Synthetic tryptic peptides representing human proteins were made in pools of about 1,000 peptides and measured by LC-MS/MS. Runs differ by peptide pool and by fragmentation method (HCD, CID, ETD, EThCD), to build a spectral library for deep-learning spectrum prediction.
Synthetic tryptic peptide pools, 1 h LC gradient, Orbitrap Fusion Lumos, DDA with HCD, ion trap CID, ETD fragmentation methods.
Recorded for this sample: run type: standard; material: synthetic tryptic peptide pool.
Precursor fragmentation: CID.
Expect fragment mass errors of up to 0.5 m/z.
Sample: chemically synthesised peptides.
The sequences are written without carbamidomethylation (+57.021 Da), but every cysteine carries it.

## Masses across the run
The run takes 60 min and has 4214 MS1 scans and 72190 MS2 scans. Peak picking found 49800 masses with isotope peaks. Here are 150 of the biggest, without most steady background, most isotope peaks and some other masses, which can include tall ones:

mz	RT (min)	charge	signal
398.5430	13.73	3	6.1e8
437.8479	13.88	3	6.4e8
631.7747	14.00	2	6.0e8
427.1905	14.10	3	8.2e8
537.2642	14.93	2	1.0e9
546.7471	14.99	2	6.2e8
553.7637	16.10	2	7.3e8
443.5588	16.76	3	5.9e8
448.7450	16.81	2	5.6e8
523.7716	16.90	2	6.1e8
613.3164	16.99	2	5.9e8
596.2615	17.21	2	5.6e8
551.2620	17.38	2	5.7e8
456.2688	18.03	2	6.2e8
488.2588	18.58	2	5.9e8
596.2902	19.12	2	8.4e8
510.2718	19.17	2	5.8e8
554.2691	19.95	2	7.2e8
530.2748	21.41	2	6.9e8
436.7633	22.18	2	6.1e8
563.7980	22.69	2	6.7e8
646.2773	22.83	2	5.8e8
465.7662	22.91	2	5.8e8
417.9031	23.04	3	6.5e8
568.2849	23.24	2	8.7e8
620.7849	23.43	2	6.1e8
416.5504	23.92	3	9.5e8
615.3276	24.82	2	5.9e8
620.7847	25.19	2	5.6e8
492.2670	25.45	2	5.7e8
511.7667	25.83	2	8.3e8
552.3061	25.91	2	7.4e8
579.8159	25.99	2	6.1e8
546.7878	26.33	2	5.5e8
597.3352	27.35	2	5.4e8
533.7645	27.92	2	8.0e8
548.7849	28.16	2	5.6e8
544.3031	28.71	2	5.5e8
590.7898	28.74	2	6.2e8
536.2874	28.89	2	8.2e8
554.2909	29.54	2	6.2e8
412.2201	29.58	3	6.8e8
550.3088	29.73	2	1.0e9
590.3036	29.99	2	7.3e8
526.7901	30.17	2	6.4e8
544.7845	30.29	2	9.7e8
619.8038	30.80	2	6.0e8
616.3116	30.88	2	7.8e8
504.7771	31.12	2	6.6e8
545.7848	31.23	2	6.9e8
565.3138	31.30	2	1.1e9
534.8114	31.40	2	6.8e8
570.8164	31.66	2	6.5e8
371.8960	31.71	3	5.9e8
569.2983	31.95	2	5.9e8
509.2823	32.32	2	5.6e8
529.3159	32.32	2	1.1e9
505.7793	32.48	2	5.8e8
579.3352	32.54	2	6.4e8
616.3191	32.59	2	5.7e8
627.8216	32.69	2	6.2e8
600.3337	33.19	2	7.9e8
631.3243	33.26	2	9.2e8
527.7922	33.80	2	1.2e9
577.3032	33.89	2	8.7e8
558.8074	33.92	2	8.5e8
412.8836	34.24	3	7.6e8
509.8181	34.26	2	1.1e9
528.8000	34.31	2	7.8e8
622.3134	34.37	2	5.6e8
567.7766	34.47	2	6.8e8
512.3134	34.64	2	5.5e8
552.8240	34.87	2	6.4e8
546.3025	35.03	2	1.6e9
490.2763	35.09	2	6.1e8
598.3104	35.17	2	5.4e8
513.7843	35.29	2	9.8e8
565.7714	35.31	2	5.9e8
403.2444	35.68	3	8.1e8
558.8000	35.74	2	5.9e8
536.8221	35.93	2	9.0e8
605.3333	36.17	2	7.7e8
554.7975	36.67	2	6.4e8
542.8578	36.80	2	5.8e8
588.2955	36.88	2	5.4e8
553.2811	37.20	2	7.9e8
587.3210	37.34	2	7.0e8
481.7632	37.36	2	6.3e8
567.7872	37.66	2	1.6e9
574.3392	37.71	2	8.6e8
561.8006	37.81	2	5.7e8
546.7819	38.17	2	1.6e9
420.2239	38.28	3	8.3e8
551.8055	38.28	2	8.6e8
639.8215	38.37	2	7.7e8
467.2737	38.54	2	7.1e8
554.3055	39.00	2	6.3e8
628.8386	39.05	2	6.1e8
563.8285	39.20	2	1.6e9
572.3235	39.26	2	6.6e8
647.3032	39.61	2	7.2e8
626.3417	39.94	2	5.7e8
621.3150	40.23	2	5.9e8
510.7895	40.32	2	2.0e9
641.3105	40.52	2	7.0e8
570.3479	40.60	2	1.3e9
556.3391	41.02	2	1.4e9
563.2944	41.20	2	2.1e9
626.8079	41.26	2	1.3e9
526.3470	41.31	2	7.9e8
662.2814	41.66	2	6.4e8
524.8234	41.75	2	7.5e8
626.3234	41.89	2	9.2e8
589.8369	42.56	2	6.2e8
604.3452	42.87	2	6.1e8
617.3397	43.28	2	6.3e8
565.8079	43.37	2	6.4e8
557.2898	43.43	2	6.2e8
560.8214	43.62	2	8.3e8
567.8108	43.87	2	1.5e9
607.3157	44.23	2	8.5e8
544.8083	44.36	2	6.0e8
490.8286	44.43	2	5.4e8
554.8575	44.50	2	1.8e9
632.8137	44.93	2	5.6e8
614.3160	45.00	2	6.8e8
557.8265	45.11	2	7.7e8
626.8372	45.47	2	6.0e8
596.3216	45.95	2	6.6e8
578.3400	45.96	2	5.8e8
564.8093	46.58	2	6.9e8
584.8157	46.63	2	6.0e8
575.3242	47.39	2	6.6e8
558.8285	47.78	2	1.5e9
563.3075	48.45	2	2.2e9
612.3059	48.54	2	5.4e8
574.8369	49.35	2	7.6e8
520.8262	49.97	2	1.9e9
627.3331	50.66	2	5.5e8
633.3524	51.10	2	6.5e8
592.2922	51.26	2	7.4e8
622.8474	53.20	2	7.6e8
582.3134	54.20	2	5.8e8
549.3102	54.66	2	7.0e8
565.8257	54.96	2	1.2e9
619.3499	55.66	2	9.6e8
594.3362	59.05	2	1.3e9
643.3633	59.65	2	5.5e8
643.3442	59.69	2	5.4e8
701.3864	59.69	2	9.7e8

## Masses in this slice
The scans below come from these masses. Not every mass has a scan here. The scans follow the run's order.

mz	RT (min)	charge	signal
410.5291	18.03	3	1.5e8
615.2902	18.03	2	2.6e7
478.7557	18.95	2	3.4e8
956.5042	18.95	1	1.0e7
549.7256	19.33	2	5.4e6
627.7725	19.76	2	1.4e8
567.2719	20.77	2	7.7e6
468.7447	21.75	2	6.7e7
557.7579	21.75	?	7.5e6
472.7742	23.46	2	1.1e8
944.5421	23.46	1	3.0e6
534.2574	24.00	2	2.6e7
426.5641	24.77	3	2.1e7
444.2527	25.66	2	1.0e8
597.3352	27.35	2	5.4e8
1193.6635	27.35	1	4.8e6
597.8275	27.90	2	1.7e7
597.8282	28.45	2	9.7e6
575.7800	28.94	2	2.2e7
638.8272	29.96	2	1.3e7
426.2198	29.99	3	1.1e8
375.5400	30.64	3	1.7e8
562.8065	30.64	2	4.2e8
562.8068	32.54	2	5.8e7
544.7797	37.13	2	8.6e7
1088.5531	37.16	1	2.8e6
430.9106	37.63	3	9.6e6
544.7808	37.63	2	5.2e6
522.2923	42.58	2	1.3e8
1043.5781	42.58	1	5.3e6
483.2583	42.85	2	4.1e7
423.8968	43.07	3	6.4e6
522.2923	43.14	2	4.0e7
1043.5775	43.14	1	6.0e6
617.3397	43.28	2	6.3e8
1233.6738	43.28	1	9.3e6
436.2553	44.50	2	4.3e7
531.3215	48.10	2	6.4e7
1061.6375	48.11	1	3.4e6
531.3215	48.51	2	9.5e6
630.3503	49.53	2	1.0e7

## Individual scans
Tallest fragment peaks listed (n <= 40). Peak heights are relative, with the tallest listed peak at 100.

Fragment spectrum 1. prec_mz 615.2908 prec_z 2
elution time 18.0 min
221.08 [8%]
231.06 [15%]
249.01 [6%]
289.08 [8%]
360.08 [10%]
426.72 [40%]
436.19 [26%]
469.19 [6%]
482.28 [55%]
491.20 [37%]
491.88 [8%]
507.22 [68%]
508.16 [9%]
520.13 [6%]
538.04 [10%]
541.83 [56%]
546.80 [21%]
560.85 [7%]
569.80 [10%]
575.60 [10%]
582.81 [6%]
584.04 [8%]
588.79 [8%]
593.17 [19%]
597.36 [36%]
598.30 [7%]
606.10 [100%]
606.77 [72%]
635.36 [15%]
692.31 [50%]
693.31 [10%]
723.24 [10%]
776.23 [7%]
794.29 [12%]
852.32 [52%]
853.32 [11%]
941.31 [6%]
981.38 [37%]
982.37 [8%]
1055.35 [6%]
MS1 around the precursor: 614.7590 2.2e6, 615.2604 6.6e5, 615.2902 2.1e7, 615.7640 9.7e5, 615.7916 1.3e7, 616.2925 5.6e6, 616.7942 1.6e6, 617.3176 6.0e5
Interpreted peaks: y(2) +NR 289.08, y(3) +F 436.19, y(4) +A 507.22, y(5) +K 635.36, y(6) +G 692.31, y(7) +C 852.32, y(7)++ 426.72, y(8) +E 981.38, y(8)++ 491.20, y(9)++ +T 541.83, b(2) +FT 249.01, b(4) +EC 538.04, b(6) +GK 723.24, b(7) +A 794.29, b(8) +F 941.31, b(9) +N 1055.35, b(2)-H2O 231.06, b(3)-H2O 360.08, b(4)-H2O 520.13, b(7)-H2O 776.23, a(2) 221.08, prec-H2O++ 606.10, y(4) isotope 508.16, y(6) isotope 693.31, y(7) isotope 853.32, y(8) isotope 982.37
First choice: FTECGKAFNR, near certain, 99%

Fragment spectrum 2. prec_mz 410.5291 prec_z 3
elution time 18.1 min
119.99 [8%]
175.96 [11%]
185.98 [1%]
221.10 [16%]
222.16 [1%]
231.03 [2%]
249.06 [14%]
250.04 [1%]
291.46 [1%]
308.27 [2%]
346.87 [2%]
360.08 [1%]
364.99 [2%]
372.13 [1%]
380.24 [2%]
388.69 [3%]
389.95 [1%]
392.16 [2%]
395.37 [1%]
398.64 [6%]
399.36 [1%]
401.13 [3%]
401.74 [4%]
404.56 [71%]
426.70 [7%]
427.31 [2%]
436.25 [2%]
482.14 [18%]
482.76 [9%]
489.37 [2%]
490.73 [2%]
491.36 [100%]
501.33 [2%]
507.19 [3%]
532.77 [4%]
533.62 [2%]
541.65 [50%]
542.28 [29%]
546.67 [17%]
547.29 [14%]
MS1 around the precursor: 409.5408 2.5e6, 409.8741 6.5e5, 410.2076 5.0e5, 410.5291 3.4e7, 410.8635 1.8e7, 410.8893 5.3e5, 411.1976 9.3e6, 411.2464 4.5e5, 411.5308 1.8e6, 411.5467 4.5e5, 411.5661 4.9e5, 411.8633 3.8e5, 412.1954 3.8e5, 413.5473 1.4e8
Same neutral mass as scan 1, in a different charge state and at about the same time. Recurring here: that scan's b(2), y(3), y(4), y(7)++, y(8)++ and y(9)++.
Interpreted peaks: y(3) +FNR 436.25, y(4) +A 507.19, y(6)++ +GK 346.87, y(7)++ +C 426.70, y(8)++ +E 491.36, y(9)++ +T 541.65, b(2) +FT 249.06, y(8)-H2O++ 482.14, y(9)-H2O++ 532.77, b(2)-H2O 231.03, b(7)-H2O++ 388.69, a(2) 221.10, prec-H2O+++ 404.56, imm F 119.99
First choice: FTECGKAFNR, near certain, 99%

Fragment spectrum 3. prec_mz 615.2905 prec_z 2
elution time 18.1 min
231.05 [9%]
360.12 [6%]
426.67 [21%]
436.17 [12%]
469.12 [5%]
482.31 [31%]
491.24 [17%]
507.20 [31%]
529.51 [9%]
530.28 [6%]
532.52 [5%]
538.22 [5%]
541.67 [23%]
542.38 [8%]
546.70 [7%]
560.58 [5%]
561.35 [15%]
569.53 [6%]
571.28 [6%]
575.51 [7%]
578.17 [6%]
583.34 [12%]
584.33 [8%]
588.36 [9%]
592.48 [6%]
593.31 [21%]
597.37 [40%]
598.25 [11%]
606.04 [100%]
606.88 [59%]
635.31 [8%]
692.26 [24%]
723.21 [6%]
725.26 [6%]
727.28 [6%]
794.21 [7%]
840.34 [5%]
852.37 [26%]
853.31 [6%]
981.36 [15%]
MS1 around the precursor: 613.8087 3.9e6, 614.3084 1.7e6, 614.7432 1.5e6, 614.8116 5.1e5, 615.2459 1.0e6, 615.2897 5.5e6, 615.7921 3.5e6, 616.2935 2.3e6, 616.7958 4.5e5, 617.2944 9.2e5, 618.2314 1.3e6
The same precursor as scan 1 and at about the same time. The peaks in common include scan 1's y(4), y(5), y(6), y(7), y(7)++, y(8), y(8)++ and y(9)++.
Interpreted peaks: y(3) +FNR 436.17, y(4) +A 507.20, y(5) +K 635.31, y(6) +G 692.26, y(7) +C 852.37, y(7)++ 426.67, y(8) +E 981.36, y(8)++ 491.24, y(9)++ +T 541.67, b(4) 538.22, b(6) +GK 723.21, b(7) +A 794.21, y(8)-H2O++ 482.31, b(2)-H2O 231.05, b(3)-H2O 360.12, b(5)-NH3 578.17, prec-H2O++ 606.04, y(7) isotope 853.31
First choice: FTECGKAFNR, near certain, 99%

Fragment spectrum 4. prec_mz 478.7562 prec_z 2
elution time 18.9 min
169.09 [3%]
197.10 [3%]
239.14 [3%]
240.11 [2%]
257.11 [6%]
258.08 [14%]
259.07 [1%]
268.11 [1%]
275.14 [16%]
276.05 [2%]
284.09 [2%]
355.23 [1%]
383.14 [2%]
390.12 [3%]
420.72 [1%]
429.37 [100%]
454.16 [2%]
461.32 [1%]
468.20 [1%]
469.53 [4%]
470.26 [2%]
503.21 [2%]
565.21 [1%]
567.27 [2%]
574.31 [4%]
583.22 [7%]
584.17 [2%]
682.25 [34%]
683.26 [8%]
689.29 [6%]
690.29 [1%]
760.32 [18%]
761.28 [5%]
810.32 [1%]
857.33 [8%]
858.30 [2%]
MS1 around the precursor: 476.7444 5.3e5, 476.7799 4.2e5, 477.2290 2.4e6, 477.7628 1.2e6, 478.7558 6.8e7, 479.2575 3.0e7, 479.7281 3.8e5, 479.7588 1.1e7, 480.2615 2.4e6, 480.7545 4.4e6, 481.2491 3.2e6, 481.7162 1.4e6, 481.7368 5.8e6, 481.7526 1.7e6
Interpreted peaks: y(2) +QK 275.14, y(3) +D 390.12, y(4) +L 503.21, y(5) +A 574.31, y(6) +D 689.29, y(7) +A 760.32, y(8) +P 857.33, y(8)++ 429.37, b(2) +VP 197.10, b(4) +AD 383.14, b(5) +A 454.16, b(6) +L 567.27, b(7) +D 682.25, b(8) +Q 810.32, y(2)-H2O 257.11, y(2)-NH3 258.08, a(2) 169.09, b(7) isotope 683.26, y(6) isotope 690.29, y(7) isotope 761.28, y(8) isotope 858.30
First choice: VPADALDQK, near certain, 99%

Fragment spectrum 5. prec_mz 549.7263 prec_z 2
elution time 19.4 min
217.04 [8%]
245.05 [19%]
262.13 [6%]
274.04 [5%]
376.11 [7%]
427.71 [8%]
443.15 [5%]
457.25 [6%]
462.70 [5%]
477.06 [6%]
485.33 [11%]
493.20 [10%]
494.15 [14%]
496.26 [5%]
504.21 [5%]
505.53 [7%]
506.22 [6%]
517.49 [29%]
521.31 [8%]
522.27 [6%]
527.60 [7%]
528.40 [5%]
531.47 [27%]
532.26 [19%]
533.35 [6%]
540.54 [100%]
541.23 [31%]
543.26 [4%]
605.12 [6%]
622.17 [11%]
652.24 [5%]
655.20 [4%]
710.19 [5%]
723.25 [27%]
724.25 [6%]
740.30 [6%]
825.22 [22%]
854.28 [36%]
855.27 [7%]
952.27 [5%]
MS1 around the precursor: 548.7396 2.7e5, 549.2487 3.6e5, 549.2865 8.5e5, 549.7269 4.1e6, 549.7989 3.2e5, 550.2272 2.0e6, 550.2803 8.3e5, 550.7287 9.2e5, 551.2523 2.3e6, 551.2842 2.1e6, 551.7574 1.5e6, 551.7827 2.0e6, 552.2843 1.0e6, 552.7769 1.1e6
Interpreted peaks: y(2) +DK 262.13, y(4) +TM 494.15, y(5) +Q 622.17, y(6) +T 723.25, y(7) +M 854.28, y(7)++ 427.71, b(4) 477.06, b(5) +Q 605.12, b(8) +TMD 952.27, a(2) 217.04, b(2) or y(2)-NH3 245.05, prec-H2O++ 540.54, y(6) isotope 724.25, y(7) isotope 855.27
First choice: DEMTQTMDK, near certain, 99%

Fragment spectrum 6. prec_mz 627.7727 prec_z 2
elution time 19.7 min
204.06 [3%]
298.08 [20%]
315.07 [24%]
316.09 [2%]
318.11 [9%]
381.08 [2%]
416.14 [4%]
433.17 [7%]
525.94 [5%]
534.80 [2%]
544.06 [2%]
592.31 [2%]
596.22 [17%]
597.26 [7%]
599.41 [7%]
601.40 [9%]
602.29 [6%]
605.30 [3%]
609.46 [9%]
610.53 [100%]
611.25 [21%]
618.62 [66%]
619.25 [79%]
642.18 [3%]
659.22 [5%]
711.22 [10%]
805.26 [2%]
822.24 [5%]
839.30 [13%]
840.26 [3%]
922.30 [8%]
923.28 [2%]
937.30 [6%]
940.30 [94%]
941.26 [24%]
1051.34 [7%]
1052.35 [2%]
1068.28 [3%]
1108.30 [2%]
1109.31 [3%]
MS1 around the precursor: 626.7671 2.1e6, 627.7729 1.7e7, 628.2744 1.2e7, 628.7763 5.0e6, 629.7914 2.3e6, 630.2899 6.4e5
Interpreted peaks: y(3) +GNK 318.11, y(4) +D 433.17, y(5) +Y 596.22, y(6) +D 711.22, y(7) +Q 839.30, y(8) +T 940.30, y(9) +Q 1068.28, y(9)++ 534.80, b(2) +WQ 315.07, b(4) +TQ 544.06, b(5) +D 659.22, b(7) +YD 937.30, b(9) +GN 1108.30, y(8)-H2O 922.30, y(9)-NH3 1051.34, b(2)-NH3 298.08, b(5)-NH3 642.18, b(6)-NH3 805.26, prec-H2O++ 619.25, y(5) isotope 597.26, y(7) isotope 840.26, y(8) isotope 941.26, y(9)-NH3 isotope 1052.35
First choice: WQTQDYDGNK, near certain, 99%

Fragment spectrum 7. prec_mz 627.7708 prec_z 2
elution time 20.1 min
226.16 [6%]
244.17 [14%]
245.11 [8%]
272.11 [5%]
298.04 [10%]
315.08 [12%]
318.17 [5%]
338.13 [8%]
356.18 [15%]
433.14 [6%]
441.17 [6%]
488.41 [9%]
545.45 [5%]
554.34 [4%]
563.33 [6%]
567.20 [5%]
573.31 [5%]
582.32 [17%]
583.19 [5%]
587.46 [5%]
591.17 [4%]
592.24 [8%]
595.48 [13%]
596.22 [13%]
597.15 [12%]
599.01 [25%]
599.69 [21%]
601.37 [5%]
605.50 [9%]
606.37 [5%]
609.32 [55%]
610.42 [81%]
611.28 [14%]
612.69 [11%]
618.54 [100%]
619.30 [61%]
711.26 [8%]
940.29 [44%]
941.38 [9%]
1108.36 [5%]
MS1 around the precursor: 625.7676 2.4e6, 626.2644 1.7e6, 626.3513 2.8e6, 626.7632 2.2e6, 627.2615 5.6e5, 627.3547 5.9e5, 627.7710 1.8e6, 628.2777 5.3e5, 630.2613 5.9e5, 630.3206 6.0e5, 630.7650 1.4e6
Same precursor as scan 6 and at about the same time. The peaks in common include scan 6's b(2), b(9), y(3), y(4), y(5), y(6) and y(8).
Interpreted peaks: y(3) +GNK 318.17, y(4) +D 433.14, y(5) +Y 596.22, y(6) +D 711.26, y(6)++ 356.18, y(8) +TQ 940.29, b(2) +WQ 315.08, b(9) 1108.36, y(2)-NH3 244.17, b(2)-NH3 298.04, prec-H2O++ 618.54, y(8) isotope 941.38
First choice: WQTQDYDGNK, near certain, 99%

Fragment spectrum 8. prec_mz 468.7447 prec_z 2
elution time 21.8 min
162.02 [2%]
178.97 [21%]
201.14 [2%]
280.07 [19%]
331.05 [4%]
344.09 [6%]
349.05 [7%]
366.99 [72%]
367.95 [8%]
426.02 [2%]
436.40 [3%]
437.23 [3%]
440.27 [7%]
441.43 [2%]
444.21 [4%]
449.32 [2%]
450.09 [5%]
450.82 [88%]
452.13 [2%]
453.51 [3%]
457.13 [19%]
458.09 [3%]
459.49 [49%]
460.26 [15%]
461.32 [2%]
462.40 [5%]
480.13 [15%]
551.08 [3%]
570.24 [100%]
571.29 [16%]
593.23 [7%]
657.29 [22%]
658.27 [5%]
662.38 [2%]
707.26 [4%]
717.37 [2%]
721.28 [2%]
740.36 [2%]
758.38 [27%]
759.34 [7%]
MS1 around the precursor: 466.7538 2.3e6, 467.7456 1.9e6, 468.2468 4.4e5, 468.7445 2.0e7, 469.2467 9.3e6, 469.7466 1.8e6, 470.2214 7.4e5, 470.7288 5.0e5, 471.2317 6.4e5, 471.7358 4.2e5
Interpreted peaks: y(1) +C 178.97, y(2) +T 280.07, y(3) +S 366.99, y(4) +L 480.13, y(5) +L 593.23, y(6) +Q 721.28, b(3) +KSQ 344.09, b(4) +L 457.13, b(5) +L 570.24, b(6) +S 657.29, b(7) +T 758.38, y(3)-H2O 349.05, b(4)-NH3 440.27, b(7)-H2O 740.36, prec-H2O++ 459.49, y(3) isotope 367.95, b(4)-NH3 isotope 441.43, b(4) isotope 458.09, b(5) isotope 571.29, b(6) isotope 658.27, b(7) isotope 759.34
First choice: KSQLLSTC, near certain, 99%

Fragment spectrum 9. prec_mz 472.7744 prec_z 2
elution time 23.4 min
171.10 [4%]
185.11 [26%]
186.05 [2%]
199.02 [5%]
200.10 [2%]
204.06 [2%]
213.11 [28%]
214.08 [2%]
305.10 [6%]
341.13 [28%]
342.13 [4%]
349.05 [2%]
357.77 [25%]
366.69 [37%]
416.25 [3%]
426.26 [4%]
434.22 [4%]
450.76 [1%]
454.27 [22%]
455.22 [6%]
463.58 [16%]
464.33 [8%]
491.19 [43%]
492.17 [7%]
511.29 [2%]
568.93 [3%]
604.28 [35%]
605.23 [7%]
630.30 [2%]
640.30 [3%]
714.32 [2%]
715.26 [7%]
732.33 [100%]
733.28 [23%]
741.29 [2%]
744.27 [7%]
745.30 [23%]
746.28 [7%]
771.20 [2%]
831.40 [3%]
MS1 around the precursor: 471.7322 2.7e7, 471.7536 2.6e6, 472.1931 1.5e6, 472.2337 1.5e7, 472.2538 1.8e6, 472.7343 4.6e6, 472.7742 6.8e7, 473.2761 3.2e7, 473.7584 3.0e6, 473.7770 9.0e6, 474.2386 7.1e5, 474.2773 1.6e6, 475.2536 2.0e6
Interpreted peaks: y(2) +GK 204.06, y(3) +T 305.10, y(4) +E 434.22, y(5) +G 491.19, y(6) +L 604.28, y(7) +Q 732.33, y(7)++ 366.69, y(8) +V 831.40, b(2) +LV 213.11, b(3) +Q 341.13, b(4) +L 454.27, b(5) +G 511.29, b(6) +E 640.30, b(7) +T 741.29, y(7)-H2O 714.32, y(7)-NH3 715.26, y(7)-H2O++ 357.77, a(2) 185.11, a(4) 426.26, prec-H2O++ 463.58, b(4) isotope 455.22, y(5) isotope 492.17, y(6) isotope 605.23, y(7) isotope 733.28
First choice: LVQLGETGK, near certain, 99%

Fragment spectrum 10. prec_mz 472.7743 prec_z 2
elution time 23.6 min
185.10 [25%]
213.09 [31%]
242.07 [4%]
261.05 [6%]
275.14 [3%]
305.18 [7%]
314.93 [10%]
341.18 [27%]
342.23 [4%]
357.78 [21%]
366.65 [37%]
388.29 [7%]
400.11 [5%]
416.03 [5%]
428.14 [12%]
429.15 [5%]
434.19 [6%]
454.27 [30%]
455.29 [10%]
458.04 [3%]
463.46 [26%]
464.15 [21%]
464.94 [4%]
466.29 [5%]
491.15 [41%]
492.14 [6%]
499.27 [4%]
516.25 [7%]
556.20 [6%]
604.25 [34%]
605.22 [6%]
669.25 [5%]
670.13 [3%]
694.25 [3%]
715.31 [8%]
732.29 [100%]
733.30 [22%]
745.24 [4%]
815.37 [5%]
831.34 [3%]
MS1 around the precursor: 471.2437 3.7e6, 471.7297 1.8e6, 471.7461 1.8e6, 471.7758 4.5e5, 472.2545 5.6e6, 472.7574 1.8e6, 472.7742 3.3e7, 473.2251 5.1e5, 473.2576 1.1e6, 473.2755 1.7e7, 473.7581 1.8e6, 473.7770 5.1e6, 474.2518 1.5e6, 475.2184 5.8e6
Same precursor as scan 9 and at about the same time. Recurring here: scan 9's b(4), y(3), y(4), y(5), y(6), y(7), y(7)++ and y(8).
Interpreted peaks: y(3) +TGK 305.18, y(4) +E 434.19, y(5) +G 491.15, y(6) +L 604.25, y(7) +Q 732.29, y(7)++ 366.65, y(8) +V 831.34, b(2) +LV 213.09, b(3) +Q 341.18, b(4) +L 454.27, y(7)-NH3 715.31, y(7)-H2O++ 357.78, a(2) 185.10, b(4) isotope 455.29, y(5) isotope 492.14, y(6) isotope 605.22, y(7) isotope 733.30
First choice: LVQLGETGK, near certain, 99%

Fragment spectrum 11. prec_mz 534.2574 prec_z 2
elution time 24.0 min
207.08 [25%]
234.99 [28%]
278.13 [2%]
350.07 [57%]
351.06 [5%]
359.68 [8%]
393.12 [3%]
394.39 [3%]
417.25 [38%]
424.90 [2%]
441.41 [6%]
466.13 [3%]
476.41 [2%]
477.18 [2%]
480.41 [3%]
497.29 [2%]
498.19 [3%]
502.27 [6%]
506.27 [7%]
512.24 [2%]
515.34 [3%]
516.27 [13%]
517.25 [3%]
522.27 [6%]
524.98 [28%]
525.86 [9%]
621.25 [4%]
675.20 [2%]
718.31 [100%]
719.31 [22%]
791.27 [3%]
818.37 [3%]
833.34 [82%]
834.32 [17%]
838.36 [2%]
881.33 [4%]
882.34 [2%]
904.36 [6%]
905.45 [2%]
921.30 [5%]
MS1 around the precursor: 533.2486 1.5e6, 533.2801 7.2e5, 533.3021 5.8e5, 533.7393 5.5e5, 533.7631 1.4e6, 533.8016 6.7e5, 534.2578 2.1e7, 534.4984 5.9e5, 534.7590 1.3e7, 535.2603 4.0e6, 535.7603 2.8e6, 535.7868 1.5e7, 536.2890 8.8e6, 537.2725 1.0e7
Interpreted peaks: y(3) +M(ox)VK 393.12, y(4) +E 522.27, y(5) +V 621.25, y(6) +P 718.31, y(6)++ 359.68, y(7) +D 833.34, y(7)++ 417.25, y(8) +A 904.36, b(2) +YA 234.99, b(3) +D 350.07, b(6) +PVE 675.20, b(8) +M(ox)V 921.30, a(2) 207.08, prec-H2O++ 524.98, b(3) isotope 351.06, y(6) isotope 719.31, y(7) isotope 834.32, y(8) isotope 905.45
First choice: YADPVEM(ox)VK, near certain, 99%

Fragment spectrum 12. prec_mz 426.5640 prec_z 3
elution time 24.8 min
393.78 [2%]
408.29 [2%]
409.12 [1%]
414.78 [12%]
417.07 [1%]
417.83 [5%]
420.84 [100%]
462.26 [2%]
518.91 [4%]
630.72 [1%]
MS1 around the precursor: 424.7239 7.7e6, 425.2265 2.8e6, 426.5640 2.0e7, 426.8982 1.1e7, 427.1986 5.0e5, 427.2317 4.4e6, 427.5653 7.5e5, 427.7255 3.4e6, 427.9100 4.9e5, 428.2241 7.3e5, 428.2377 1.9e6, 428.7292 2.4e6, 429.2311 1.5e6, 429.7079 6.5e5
Interpreted peaks: y(6)++ 393.78, y(8)++ +IH 518.91, prec-H2O+++ 420.84
First choice: QLIHLTEHMR, very likely, 90%

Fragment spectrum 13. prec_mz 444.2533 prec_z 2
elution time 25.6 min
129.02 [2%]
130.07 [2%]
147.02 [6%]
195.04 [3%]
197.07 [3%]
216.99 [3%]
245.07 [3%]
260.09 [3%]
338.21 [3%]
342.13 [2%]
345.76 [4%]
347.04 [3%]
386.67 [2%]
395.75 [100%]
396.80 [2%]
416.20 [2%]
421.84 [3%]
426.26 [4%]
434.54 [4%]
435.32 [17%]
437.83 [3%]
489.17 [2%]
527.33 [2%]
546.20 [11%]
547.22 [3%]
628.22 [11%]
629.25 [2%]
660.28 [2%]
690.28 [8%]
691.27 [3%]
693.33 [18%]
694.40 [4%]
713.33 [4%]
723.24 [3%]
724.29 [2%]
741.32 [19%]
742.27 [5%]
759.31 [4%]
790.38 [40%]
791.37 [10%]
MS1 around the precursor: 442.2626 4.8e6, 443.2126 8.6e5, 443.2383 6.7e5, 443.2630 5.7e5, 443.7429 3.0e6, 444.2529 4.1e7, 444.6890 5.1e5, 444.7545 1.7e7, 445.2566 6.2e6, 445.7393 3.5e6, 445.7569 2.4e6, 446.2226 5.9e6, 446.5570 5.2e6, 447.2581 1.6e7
Interpreted peaks: y(1) +K 147.02, y(2) +I 260.09, y(4)++ +TQ 245.07, y(5) +G 546.20, y(6) +F 693.33, y(7) +P 790.38, y(7)++ 395.75, b(2) +PP 195.04, b(3) +F 342.13, b(6) +GTQ 628.22, b(7) +I 741.32, y(1)-H2O 129.02, y(1)-NH3 130.07, b(7)-H2O 723.24, a(7) 713.33, prec-H2O++ 435.32, y(5) isotope 547.22, b(6) isotope 629.25, y(6) isotope 694.40, b(7) isotope 742.27, y(7) isotope 791.37
First choice: PPFGTQIK, near certain, 99%

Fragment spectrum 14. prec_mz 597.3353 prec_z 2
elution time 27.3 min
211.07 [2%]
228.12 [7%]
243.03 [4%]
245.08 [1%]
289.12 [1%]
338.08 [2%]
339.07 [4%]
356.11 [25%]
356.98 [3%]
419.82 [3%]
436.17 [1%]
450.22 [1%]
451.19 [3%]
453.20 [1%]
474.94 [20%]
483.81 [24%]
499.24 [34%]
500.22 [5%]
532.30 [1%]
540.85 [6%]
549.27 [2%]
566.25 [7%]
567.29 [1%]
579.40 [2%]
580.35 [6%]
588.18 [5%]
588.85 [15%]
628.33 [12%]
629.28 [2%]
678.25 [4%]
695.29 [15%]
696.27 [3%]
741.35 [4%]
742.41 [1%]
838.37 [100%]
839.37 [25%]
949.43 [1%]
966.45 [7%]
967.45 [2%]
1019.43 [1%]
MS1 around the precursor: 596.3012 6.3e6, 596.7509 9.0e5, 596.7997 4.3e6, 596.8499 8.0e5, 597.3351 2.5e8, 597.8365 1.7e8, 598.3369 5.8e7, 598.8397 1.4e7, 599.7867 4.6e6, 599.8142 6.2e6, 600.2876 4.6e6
Interpreted peaks: y(2) +NR 289.12, y(4) +PL 499.24, y(5) +E 628.33, y(6) +I 741.35, y(7) +P 838.37, y(7)++ 419.82, y(8) +Q 966.45, y(8)++ 483.81, y(9)++ +N 540.85, b(2) +IN 228.12, b(3) +Q 356.11, b(4) +P 453.20, b(5) +I 566.25, b(6) +E 695.29, y(8)-H2O++ 474.94, b(2)-NH3 211.07, b(3)-H2O 338.08, b(3)-NH3 339.07, b(4)-NH3 436.17, b(5)-NH3 549.27, b(6)-NH3 678.25, prec-H2O++ 588.18, b(3) isotope 356.98, y(4) isotope 500.22, b(5) isotope 567.29, y(5) isotope 629.28, b(6) isotope 696.27, y(6) isotope 742.41, y(7) isotope 839.37, y(8) isotope 967.45
First choice: INQPIEPLNR, near certain, 99%

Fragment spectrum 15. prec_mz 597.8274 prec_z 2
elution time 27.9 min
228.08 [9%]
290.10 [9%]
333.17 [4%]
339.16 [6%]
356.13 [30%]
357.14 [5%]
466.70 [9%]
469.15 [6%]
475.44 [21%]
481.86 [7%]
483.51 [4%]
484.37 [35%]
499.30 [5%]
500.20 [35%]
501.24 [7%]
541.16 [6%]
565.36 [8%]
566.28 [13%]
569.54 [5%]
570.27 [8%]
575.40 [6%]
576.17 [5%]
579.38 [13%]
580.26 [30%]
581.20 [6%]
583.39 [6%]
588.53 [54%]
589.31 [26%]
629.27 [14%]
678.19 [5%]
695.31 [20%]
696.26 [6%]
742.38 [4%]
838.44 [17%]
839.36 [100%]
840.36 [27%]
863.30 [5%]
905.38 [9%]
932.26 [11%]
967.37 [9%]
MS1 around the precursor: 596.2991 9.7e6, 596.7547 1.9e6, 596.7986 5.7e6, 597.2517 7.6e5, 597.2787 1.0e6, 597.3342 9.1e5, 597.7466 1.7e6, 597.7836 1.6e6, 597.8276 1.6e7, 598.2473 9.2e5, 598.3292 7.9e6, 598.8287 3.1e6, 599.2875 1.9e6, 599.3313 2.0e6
Compared with scan 14, this peptide measures about 0.98 Da heavier. Recurring here: that scan's b(2), b(3), b(5), b(6) and y(9)++.
Interpreted peaks: y(2) +N(deam)R 290.10, y(4) +PL 500.20, y(5) +E 629.27, y(6) +I 742.38, y(7) +P 839.36, y(8) +Q 967.37, y(8)++ 484.37, y(9)++ +N 541.16, b(2) +IN 228.08, b(3) +Q 356.13, b(5) +PI 566.28, b(6) +E 695.31, b(8) +PL 905.38, y(8)-H2O++ 475.44, b(3)-NH3 339.16, b(6)-NH3 678.19, prec-H2O++ 588.53, b(3) isotope 357.14, y(4) isotope 501.24, b(6) isotope 696.26, y(7) isotope 840.36
First choice: INQPIEPLN(deam)R, near certain, 98%

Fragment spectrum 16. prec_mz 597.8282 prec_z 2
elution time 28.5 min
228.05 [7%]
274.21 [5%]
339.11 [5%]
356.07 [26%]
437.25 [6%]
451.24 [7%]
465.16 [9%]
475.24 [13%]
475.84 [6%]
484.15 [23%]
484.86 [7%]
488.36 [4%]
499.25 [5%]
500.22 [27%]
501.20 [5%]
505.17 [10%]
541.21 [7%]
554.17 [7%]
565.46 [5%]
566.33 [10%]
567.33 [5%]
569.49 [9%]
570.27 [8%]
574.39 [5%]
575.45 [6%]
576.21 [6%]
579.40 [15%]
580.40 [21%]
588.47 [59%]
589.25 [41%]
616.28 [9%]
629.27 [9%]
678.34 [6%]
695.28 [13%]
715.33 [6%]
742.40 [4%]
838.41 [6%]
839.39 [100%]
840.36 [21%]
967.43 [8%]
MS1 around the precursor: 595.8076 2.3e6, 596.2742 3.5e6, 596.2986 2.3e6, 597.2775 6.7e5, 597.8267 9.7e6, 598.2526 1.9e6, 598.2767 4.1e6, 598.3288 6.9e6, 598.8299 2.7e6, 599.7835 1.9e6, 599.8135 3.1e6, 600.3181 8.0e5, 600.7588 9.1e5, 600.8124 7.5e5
Interpreted peaks: no ion series assigned
First choice: no confident match

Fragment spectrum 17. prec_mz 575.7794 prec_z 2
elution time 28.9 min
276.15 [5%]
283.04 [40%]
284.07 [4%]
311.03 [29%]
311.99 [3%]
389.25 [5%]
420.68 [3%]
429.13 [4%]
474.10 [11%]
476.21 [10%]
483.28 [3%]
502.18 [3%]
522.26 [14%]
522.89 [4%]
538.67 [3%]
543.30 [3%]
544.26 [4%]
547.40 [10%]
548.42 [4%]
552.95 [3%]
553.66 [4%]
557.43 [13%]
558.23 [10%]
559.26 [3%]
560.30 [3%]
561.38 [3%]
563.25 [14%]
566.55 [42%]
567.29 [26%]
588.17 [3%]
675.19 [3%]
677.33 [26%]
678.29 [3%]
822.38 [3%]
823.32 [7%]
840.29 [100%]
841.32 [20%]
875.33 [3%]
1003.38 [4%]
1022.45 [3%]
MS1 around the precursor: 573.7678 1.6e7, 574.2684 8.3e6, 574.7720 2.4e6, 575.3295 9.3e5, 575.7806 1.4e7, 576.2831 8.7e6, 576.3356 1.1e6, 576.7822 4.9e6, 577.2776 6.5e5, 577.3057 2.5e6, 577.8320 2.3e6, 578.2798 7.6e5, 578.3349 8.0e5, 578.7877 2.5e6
Interpreted peaks: y(2) +TR 276.15, y(3) +L 389.25, y(4) +S 476.21, y(5) +S 563.25, y(6) +N 677.33, y(7) +Y 840.29, y(7)++ 420.68, y(8) +Y 1003.38, y(8)++ 502.18, b(2) +FY 311.03, b(3) +Y 474.10, b(4) +N 588.17, b(5) +S 675.19, b(7) +SL 875.33, y(7)-H2O 822.38, y(7)-NH3 823.32, a(2) 283.04, prec-H2O++ 566.55, y(6) isotope 678.29, y(7) isotope 841.32
First choice: FYYNSSLTR, near certain, 99%

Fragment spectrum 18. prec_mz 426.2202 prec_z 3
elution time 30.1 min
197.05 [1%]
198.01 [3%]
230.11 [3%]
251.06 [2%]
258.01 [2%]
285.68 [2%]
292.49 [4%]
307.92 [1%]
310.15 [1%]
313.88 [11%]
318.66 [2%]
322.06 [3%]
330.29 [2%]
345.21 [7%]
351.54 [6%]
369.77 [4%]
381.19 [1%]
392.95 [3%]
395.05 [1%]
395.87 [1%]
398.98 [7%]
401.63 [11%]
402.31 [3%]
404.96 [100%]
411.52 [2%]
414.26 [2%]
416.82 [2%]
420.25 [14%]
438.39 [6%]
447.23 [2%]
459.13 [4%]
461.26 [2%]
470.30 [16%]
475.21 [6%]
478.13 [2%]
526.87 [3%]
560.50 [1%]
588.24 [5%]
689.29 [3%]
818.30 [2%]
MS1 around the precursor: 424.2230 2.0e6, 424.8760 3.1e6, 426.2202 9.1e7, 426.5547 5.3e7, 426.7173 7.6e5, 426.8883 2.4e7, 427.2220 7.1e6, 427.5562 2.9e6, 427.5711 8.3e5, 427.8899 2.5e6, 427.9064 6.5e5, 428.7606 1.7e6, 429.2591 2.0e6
Interpreted peaks: y(2) +M(ox)R 322.06, y(3) +H 459.13, y(6)++ +LTE 401.63, y(7)++ +H 470.30, y(7)+++ 313.88, y(8)++ +I 526.87, b(4) 475.21, a(4) 447.23, prec-H2O+++ 420.25
First choice: (pyro)-QLIHLTEHM(ox)R, near certain, 99%

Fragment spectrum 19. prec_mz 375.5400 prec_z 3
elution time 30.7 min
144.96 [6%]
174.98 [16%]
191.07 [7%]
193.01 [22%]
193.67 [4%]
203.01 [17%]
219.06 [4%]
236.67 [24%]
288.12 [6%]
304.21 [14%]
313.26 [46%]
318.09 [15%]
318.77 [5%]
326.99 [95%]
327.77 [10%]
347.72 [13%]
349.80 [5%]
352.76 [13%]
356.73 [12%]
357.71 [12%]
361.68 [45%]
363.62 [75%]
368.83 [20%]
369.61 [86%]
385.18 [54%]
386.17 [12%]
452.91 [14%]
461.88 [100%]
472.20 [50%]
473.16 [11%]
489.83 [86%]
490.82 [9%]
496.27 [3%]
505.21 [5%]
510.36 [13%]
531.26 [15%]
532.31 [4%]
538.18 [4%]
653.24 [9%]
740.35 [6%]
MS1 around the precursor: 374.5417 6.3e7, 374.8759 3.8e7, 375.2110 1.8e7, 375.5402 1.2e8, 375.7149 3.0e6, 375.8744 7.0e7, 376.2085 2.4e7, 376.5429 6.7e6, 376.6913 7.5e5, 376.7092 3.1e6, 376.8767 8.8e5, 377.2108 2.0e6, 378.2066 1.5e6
Interpreted peaks: y(2) +LR 288.12, y(3) +P 385.18, y(3)++ 193.01, y(4) +S 472.20, y(4)++ 236.67, y(6)++ +LL 349.80, y(8)++ +SH 461.88, y(9)++ +S 505.21, b(2) +DS 203.01, b(6) 653.24, b(6)++ 326.99, b(7) +S 740.35, y(8)-H2O++ 452.91, y(9)-H2O++ 496.27, b(6)-H2O++ 318.09, b(7)-H2O++ 361.68, y(1) or a(2) 174.98, prec-H2O+++ 369.61, y(3) isotope 386.17, y(4) isotope 473.16
First choice: DSSHLLSPLR, near certain, 99%

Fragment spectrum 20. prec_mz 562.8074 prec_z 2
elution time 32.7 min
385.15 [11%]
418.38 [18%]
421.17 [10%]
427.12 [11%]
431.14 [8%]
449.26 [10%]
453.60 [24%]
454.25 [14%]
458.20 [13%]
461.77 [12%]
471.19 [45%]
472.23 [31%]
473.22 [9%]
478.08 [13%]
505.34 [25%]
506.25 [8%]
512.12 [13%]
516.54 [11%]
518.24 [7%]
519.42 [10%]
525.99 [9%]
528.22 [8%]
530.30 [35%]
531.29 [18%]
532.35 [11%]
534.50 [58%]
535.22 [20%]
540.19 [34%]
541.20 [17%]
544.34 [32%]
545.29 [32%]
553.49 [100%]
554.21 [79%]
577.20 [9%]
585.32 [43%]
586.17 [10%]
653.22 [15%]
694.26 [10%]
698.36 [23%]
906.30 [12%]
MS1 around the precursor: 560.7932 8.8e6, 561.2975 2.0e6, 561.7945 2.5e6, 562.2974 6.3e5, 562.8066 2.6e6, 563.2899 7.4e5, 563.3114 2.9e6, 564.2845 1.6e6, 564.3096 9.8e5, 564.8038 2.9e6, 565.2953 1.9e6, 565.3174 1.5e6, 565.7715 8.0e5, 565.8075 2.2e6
The same neutral mass as scan 19, in a different charge state, but 2 min later. Recurring here: that scan's b(6), y(3), y(8)++ and y(9)++.
Interpreted peaks: y(3) +PLR 385.15, y(5) +LS 585.32, y(6) +L 698.36, y(7)++ +H 418.38, y(8)++ +S 461.77, y(9)++ +S 505.34, b(4) 427.12, b(5) +L 540.19, b(6) +L 653.22, y(4)-H2O 454.25, prec-H2O++ 553.49, y(5) isotope 586.17
First choice: DSSHLLSPLR, near certain, 99%

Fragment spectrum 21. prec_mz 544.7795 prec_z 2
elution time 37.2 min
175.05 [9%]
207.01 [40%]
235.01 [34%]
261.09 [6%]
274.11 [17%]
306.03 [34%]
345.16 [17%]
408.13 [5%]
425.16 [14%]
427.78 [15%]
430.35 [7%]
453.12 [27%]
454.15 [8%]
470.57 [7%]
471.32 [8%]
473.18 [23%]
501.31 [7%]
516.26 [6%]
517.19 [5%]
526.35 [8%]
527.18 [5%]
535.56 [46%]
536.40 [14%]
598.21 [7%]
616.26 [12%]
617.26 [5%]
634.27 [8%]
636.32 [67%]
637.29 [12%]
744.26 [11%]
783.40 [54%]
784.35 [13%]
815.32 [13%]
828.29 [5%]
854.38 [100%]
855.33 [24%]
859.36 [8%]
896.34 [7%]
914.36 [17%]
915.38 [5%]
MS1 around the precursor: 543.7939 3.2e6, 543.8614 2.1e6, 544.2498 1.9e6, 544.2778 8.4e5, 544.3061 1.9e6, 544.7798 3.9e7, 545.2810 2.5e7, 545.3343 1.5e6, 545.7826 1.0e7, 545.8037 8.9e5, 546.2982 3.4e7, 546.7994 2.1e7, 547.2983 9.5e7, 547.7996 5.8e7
Interpreted peaks: y(1) +R 175.05, y(2) +V 274.11, y(3) +A 345.16, y(4) +Q 473.18, y(5) +Y 636.32, y(6) +F 783.40, y(7) +A 854.38, y(7)++ 427.78, y(8)++ +F 501.31, b(2) +SF 235.01, b(3) +A 306.03, b(4) +F 453.12, b(5) +Y 616.26, b(6) +Q 744.26, b(7) +A 815.32, b(8) +V 914.36, b(5)-H2O 598.21, b(8)-H2O 896.34, a(2) 207.01, a(4) 425.16, prec-H2O++ 535.56, b(4) isotope 454.15, b(5) isotope 617.26, y(5) isotope 637.29, y(6) isotope 784.35, y(7) isotope 855.33, b(8) isotope 915.38
First choice: SFAFYQAVR, near certain, 99%

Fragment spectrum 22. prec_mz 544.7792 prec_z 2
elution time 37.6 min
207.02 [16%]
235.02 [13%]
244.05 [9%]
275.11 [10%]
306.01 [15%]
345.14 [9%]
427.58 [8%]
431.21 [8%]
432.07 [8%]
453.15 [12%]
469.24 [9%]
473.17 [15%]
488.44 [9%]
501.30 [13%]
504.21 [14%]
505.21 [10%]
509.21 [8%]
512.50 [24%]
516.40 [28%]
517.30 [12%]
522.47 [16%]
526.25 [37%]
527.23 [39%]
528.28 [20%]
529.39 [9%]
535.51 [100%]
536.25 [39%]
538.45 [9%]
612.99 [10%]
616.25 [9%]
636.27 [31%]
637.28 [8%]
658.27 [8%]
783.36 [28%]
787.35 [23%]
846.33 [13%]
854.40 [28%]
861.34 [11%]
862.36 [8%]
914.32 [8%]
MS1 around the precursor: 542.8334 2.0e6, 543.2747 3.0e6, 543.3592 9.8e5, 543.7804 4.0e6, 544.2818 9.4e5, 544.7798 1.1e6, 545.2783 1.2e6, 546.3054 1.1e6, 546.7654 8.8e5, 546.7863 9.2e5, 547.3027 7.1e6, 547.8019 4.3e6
The same precursor as scan 21 and at about the same time. The peaks in common include scan 21's b(8), y(3), y(4), y(5), y(6), y(7), y(7)++ and y(8)++.
Interpreted peaks: y(3) +AVR 345.14, y(4) +Q 473.17, y(5) +Y 636.27, y(6) +F 783.36, y(7) +A 854.40, y(7)++ 427.58, y(8)++ +F 501.30, b(2) +SF 235.02, b(3) +A 306.01, b(4) +F 453.15, b(5) +Y 616.25, b(8) +QAV 914.32, a(2) 207.02, a(7) 787.35, prec-H2O++ 535.51, y(5) isotope 637.28
First choice: SFAFYQAVR, near certain, 99%

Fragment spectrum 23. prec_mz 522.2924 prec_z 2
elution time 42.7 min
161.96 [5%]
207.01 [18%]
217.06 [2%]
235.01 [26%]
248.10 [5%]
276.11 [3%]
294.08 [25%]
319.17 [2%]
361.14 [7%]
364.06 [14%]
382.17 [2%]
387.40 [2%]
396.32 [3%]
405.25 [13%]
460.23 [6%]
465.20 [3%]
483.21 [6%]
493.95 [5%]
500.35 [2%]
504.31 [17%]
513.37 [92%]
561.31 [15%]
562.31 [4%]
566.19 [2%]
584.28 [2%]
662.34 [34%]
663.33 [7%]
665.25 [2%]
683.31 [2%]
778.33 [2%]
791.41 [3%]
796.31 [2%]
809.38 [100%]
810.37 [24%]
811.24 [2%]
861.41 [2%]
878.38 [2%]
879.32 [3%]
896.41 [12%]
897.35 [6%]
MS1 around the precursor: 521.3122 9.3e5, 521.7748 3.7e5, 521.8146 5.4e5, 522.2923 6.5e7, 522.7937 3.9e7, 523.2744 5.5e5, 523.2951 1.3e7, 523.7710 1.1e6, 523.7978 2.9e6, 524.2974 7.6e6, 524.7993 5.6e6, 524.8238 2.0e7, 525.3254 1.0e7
Interpreted peaks: y(2) +TK 248.10, y(3) +L 361.14, y(4) +V 460.23, y(5) +T 561.31, y(6) +T 662.34, y(7) +F 809.38, y(7)++ 405.25, y(8) +S 896.41, b(2) +FS 235.01, b(4) +FT 483.21, b(5) +T 584.28, b(6) +V 683.31, b(7) +L 796.31, b(8) +T 897.35, y(7)-H2O 791.41, y(8)-H2O 878.38, b(2)-H2O 217.06, b(3)-H2O 364.06, b(4)-H2O 465.20, b(5)-H2O 566.19, b(6)-H2O 665.25, b(7)-H2O 778.33, a(2) 207.01, prec-H2O++ 513.37, y(5) isotope 562.31, y(6) isotope 663.33, y(7) isotope 810.37
First choice: FSFTTVLTK, near certain, 99%

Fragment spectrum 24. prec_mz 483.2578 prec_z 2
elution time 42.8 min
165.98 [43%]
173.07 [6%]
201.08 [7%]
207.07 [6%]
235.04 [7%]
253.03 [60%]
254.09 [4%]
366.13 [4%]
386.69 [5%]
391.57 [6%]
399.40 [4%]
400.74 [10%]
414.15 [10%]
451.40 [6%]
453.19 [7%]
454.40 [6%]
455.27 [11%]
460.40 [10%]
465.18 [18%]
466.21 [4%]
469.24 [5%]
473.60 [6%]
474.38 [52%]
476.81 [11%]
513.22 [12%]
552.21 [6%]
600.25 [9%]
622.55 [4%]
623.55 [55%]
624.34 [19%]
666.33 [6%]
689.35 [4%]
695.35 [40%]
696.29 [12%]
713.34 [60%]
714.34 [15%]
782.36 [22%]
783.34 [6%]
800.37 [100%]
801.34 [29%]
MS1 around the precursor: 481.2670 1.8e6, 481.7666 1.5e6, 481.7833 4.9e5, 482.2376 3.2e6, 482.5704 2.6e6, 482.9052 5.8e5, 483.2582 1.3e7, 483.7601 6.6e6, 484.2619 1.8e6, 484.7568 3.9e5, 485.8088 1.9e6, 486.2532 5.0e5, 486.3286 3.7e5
Interpreted peaks: y(1) +F 165.98, y(2) +S 253.03, y(3) +I 366.13, y(4) +S 453.19, y(5) +V 552.21, y(6) +H 689.35, b(3) +LYH 414.15, b(4) +V 513.22, b(5) +S 600.25, b(6) +I 713.34, b(7) +S 800.37, b(7)++ 400.74, y(2)-H2O 235.04, b(6)-H2O 695.35, b(7)-H2O 782.36, prec-H2O++ 474.38, b(6)-H2O isotope 696.29, b(6) isotope 714.34, b(7)-H2O isotope 783.34, b(7) isotope 801.34
First choice: LYHVSISF, near certain, 99%

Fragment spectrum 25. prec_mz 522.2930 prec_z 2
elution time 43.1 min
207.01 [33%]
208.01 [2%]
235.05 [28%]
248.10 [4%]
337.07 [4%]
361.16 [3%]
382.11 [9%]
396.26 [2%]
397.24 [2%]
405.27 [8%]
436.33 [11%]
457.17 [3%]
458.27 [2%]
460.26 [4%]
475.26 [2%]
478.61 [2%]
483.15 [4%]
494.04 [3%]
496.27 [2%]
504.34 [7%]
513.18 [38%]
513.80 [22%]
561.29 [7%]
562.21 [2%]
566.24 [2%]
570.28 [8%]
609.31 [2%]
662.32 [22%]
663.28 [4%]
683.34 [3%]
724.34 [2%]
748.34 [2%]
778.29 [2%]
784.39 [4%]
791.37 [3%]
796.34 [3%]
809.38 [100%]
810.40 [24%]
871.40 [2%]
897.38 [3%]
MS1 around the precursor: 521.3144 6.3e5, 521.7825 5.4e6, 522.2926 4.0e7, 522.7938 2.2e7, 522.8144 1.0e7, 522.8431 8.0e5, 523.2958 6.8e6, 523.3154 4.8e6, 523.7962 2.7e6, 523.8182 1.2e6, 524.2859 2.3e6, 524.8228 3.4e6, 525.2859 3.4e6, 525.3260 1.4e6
Same precursor as scan 23 and at about the same time. Shared peaks include scan 23's b(8), y(2), y(3), y(4), y(5), y(6), y(7) and y(7)++.
Interpreted peaks: y(2) +TK 248.10, y(3) +L 361.16, y(4) +V 460.26, y(5) +T 561.29, y(6) +T 662.32, y(7) +F 809.38, y(7)++ 405.27, b(2) +FS 235.05, b(3) +F 382.11, b(4) +T 483.15, b(6) +TV 683.34, b(7) +L 796.34, b(8) +T 897.38, y(7)-H2O 791.37, b(5)-H2O 566.24, a(2) 207.01, prec-H2O++ 513.18, y(5) isotope 562.21, y(6) isotope 663.28, y(7) isotope 810.40
First choice: FSFTTVLTK, near certain, 98%

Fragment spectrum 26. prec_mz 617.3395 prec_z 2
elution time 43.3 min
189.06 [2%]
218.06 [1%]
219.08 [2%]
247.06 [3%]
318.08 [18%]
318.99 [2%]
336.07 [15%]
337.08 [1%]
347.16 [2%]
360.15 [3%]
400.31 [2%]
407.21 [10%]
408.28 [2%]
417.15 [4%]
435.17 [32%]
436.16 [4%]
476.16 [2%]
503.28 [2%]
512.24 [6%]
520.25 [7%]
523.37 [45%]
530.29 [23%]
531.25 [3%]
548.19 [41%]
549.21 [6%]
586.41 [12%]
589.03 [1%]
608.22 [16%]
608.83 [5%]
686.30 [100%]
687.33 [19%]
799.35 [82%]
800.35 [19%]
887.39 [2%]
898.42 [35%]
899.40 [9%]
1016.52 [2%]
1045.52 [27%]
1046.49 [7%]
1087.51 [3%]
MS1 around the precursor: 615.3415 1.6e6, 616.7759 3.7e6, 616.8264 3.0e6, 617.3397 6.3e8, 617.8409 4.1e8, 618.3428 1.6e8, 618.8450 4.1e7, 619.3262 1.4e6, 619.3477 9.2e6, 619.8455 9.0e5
Interpreted peaks: y(2) +AK 218.06, y(3) +E 347.16, y(4) +E 476.16, y(6) +PL 686.30, y(7) +L 799.35, y(8) +V 898.42, y(9) +F 1045.52, y(9)++ 523.37, b(2) +TS 189.06, b(3) +F 336.07, b(4) +V 435.17, b(5) +L 548.19, b(8) +PLE 887.39, b(9) +E 1016.52, b(10) +A 1087.51, b(3)-H2O 318.08, b(4)-H2O 417.15, b(5)-H2O 530.29, a(4) 407.21, a(5) 520.25, prec-H2O++ 608.22, b(4) isotope 436.16, b(5) isotope 549.21, y(6) isotope 687.33, y(7) isotope 800.35, y(8) isotope 899.40, y(9) isotope 1046.49
First choice: TSFVLPLEEAK, near certain, 99%

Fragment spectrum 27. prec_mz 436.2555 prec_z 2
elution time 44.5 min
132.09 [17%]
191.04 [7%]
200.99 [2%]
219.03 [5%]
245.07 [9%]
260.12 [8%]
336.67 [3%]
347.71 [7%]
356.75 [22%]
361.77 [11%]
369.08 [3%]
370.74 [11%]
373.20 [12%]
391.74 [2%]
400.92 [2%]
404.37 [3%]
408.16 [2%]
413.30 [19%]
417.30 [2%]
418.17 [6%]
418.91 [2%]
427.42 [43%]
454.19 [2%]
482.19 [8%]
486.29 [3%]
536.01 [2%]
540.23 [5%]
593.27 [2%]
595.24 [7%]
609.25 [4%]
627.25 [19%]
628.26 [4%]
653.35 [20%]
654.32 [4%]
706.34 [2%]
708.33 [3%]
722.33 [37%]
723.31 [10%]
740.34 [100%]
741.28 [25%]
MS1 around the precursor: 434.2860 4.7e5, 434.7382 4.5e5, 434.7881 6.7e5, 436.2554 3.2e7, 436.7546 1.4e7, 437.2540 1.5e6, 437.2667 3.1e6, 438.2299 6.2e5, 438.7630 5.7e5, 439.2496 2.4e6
Interpreted peaks: y(1) +L 132.09, y(2) +I 245.07, y(6) 653.35, b(2) +AF 219.03, b(5) +AHL 540.23, b(6) +S 627.25, b(7) +I 740.34, b(7)++ 370.74, b(6)-H2O 609.25, b(7)-H2O 722.33, a(2) 191.04, prec-H2O++ 427.42, b(6) isotope 628.26, y(6) isotope 654.32, b(7)-H2O isotope 723.31, b(7) isotope 741.28
First choice: AFAHLSIL, near certain, 99%

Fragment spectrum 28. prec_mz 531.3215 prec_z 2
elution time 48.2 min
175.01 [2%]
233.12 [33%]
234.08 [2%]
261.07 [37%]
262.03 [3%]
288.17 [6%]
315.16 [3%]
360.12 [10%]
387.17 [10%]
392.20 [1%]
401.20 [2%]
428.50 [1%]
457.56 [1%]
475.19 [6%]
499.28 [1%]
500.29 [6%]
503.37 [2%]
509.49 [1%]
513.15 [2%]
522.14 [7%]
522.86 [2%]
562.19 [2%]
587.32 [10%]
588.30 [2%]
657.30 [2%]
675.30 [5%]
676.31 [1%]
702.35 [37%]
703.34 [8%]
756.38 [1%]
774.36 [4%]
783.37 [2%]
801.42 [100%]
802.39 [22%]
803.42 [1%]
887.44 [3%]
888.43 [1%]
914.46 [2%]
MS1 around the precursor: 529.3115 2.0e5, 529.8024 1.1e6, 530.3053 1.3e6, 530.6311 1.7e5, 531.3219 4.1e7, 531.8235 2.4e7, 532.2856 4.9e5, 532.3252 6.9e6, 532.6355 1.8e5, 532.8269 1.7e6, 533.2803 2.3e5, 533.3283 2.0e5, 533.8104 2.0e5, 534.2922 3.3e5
Interpreted peaks: y(1) +R 175.01, y(2) +L 288.17, y(3) +V 387.17, y(4) +L 500.29, y(5) +S 587.32, y(6) +D 702.35, y(7) +V 801.42, y(7)++ 401.20, y(8) +L 914.46, b(2) +FL 261.07, b(3) +V 360.12, b(4) +D 475.19, b(5) +S 562.19, b(6) +L 675.30, b(7) +V 774.36, b(8) +L 887.44, b(6)-H2O 657.30, b(7)-H2O 756.38, a(2) 233.12, y(5) isotope 588.30, b(6) isotope 676.31, y(6) isotope 703.34, y(7) isotope 802.39, b(8) isotope 888.43
First choice: FLVDSLVLR, near certain, 99%

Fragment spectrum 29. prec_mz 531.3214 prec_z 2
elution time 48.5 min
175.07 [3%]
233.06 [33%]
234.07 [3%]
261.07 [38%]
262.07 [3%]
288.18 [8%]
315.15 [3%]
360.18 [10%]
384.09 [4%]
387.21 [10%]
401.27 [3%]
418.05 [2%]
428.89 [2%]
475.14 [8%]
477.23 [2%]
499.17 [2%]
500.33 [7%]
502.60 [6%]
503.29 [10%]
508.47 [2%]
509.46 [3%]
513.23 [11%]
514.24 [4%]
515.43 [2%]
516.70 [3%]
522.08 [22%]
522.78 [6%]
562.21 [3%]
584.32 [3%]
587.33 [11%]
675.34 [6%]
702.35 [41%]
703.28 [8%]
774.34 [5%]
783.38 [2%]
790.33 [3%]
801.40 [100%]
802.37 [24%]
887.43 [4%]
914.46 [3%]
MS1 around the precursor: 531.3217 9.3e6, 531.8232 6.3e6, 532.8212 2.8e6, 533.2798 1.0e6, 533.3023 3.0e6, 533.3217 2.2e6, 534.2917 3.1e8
The same precursor as scan 28 and at about the same time. Shared peaks include that scan's y(2), y(3), y(4), y(5), y(6), y(7), y(7)++ and y(8).
Interpreted peaks: y(1) +R 175.07, y(2) +L 288.18, y(3) +V 387.21, y(4) +L 500.33, y(5) +S 587.33, y(6) +D 702.35, y(7) +V 801.40, y(7)++ 401.27, y(8) +L 914.46, b(2) +FL 261.07, b(3) +V 360.18, b(4) +D 475.14, b(5) +S 562.21, b(6) +L 675.34, b(7) +V 774.34, b(8) +L 887.43, y(7)-H2O 783.38, a(2) 233.06, prec-H2O++ 522.08, y(6) isotope 703.28, y(7) isotope 802.37
First choice: FLVDSLVLR, near certain, 99%

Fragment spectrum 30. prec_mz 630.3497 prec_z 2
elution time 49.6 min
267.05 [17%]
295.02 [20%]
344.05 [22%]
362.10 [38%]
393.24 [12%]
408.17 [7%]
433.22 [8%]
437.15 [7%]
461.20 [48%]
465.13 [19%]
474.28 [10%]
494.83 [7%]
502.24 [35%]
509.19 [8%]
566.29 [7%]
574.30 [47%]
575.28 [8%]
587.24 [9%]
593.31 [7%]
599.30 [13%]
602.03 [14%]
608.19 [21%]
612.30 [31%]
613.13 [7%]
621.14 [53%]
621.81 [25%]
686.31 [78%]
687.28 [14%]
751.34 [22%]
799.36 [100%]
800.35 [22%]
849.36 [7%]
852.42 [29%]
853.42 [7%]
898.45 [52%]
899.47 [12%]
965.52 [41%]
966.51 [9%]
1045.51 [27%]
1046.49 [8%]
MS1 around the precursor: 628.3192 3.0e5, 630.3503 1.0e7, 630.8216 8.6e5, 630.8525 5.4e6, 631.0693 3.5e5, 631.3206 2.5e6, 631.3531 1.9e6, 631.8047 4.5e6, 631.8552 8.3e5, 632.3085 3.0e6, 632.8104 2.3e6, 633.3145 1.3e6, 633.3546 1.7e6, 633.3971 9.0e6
Compared with scan 26, this peptide measures about 26.02 Da heavier. Shared peaks include that scan's y(6), y(7), y(8) and y(9). Moved by the same mass: scan 26's b(3) to 362.10, b(4) to 461.20, b(5) to 574.30.
Interpreted peaks: y(5)++ 295.02, y(6) +P 686.31, y(7) +L 799.36, y(8) +V 898.45, y(9) +F 1045.51, b(3) +(+26)-TSF 362.10, b(4) +V 461.20, b(5) +L 574.30, b(3)-H2O 344.05, a(4) 433.22, prec-H2O++ 621.14, b(5) isotope 575.28, y(6) isotope 687.28, y(7) isotope 800.35, y(8) isotope 899.47, y(9) isotope 1046.49
First choice: (+26)-TSFVLPLEEAK, very likely, 90%

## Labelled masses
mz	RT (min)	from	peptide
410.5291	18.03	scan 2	FTECGKAFNR
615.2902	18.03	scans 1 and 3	FTECGKAFNR
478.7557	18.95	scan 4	VPADALDQK
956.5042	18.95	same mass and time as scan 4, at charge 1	VPADALDQK
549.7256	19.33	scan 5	DEMTQTMDK
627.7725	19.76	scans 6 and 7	WQTQDYDGNK
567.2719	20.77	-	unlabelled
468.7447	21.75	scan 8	KSQLLSTC
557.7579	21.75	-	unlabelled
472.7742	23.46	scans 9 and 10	LVQLGETGK
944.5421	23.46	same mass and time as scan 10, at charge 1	LVQLGETGK
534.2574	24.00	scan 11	YADPVEM(ox)VK
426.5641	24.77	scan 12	QLIHLTEHMR
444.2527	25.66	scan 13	PPFGTQIK
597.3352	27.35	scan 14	INQPIEPLNR
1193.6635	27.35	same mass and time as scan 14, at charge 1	INQPIEPLNR
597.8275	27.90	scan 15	INQPIEPLN(deam)R
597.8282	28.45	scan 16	unlabelled
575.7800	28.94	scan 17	FYYNSSLTR
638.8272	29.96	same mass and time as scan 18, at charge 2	(pyro)-QLIHLTEHM(ox)R
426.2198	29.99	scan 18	(pyro)-QLIHLTEHM(ox)R
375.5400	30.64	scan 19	DSSHLLSPLR
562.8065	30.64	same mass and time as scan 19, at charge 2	DSSHLLSPLR
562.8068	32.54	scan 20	DSSHLLSPLR
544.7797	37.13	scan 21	SFAFYQAVR
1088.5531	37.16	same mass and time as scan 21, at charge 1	SFAFYQAVR
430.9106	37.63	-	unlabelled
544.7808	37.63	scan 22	SFAFYQAVR
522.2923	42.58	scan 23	FSFTTVLTK
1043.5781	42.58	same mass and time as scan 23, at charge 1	FSFTTVLTK
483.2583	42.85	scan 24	LYHVSISF
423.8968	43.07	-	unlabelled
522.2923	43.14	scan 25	FSFTTVLTK
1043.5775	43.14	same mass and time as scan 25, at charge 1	FSFTTVLTK
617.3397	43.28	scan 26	TSFVLPLEEAK
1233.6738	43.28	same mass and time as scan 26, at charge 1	TSFVLPLEEAK
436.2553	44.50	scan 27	AFAHLSIL
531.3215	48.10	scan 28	FLVDSLVLR
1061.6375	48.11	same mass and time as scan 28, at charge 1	FLVDSLVLR
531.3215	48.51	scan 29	FLVDSLVLR
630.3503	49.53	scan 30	(+26)-TSFVLPLEEAK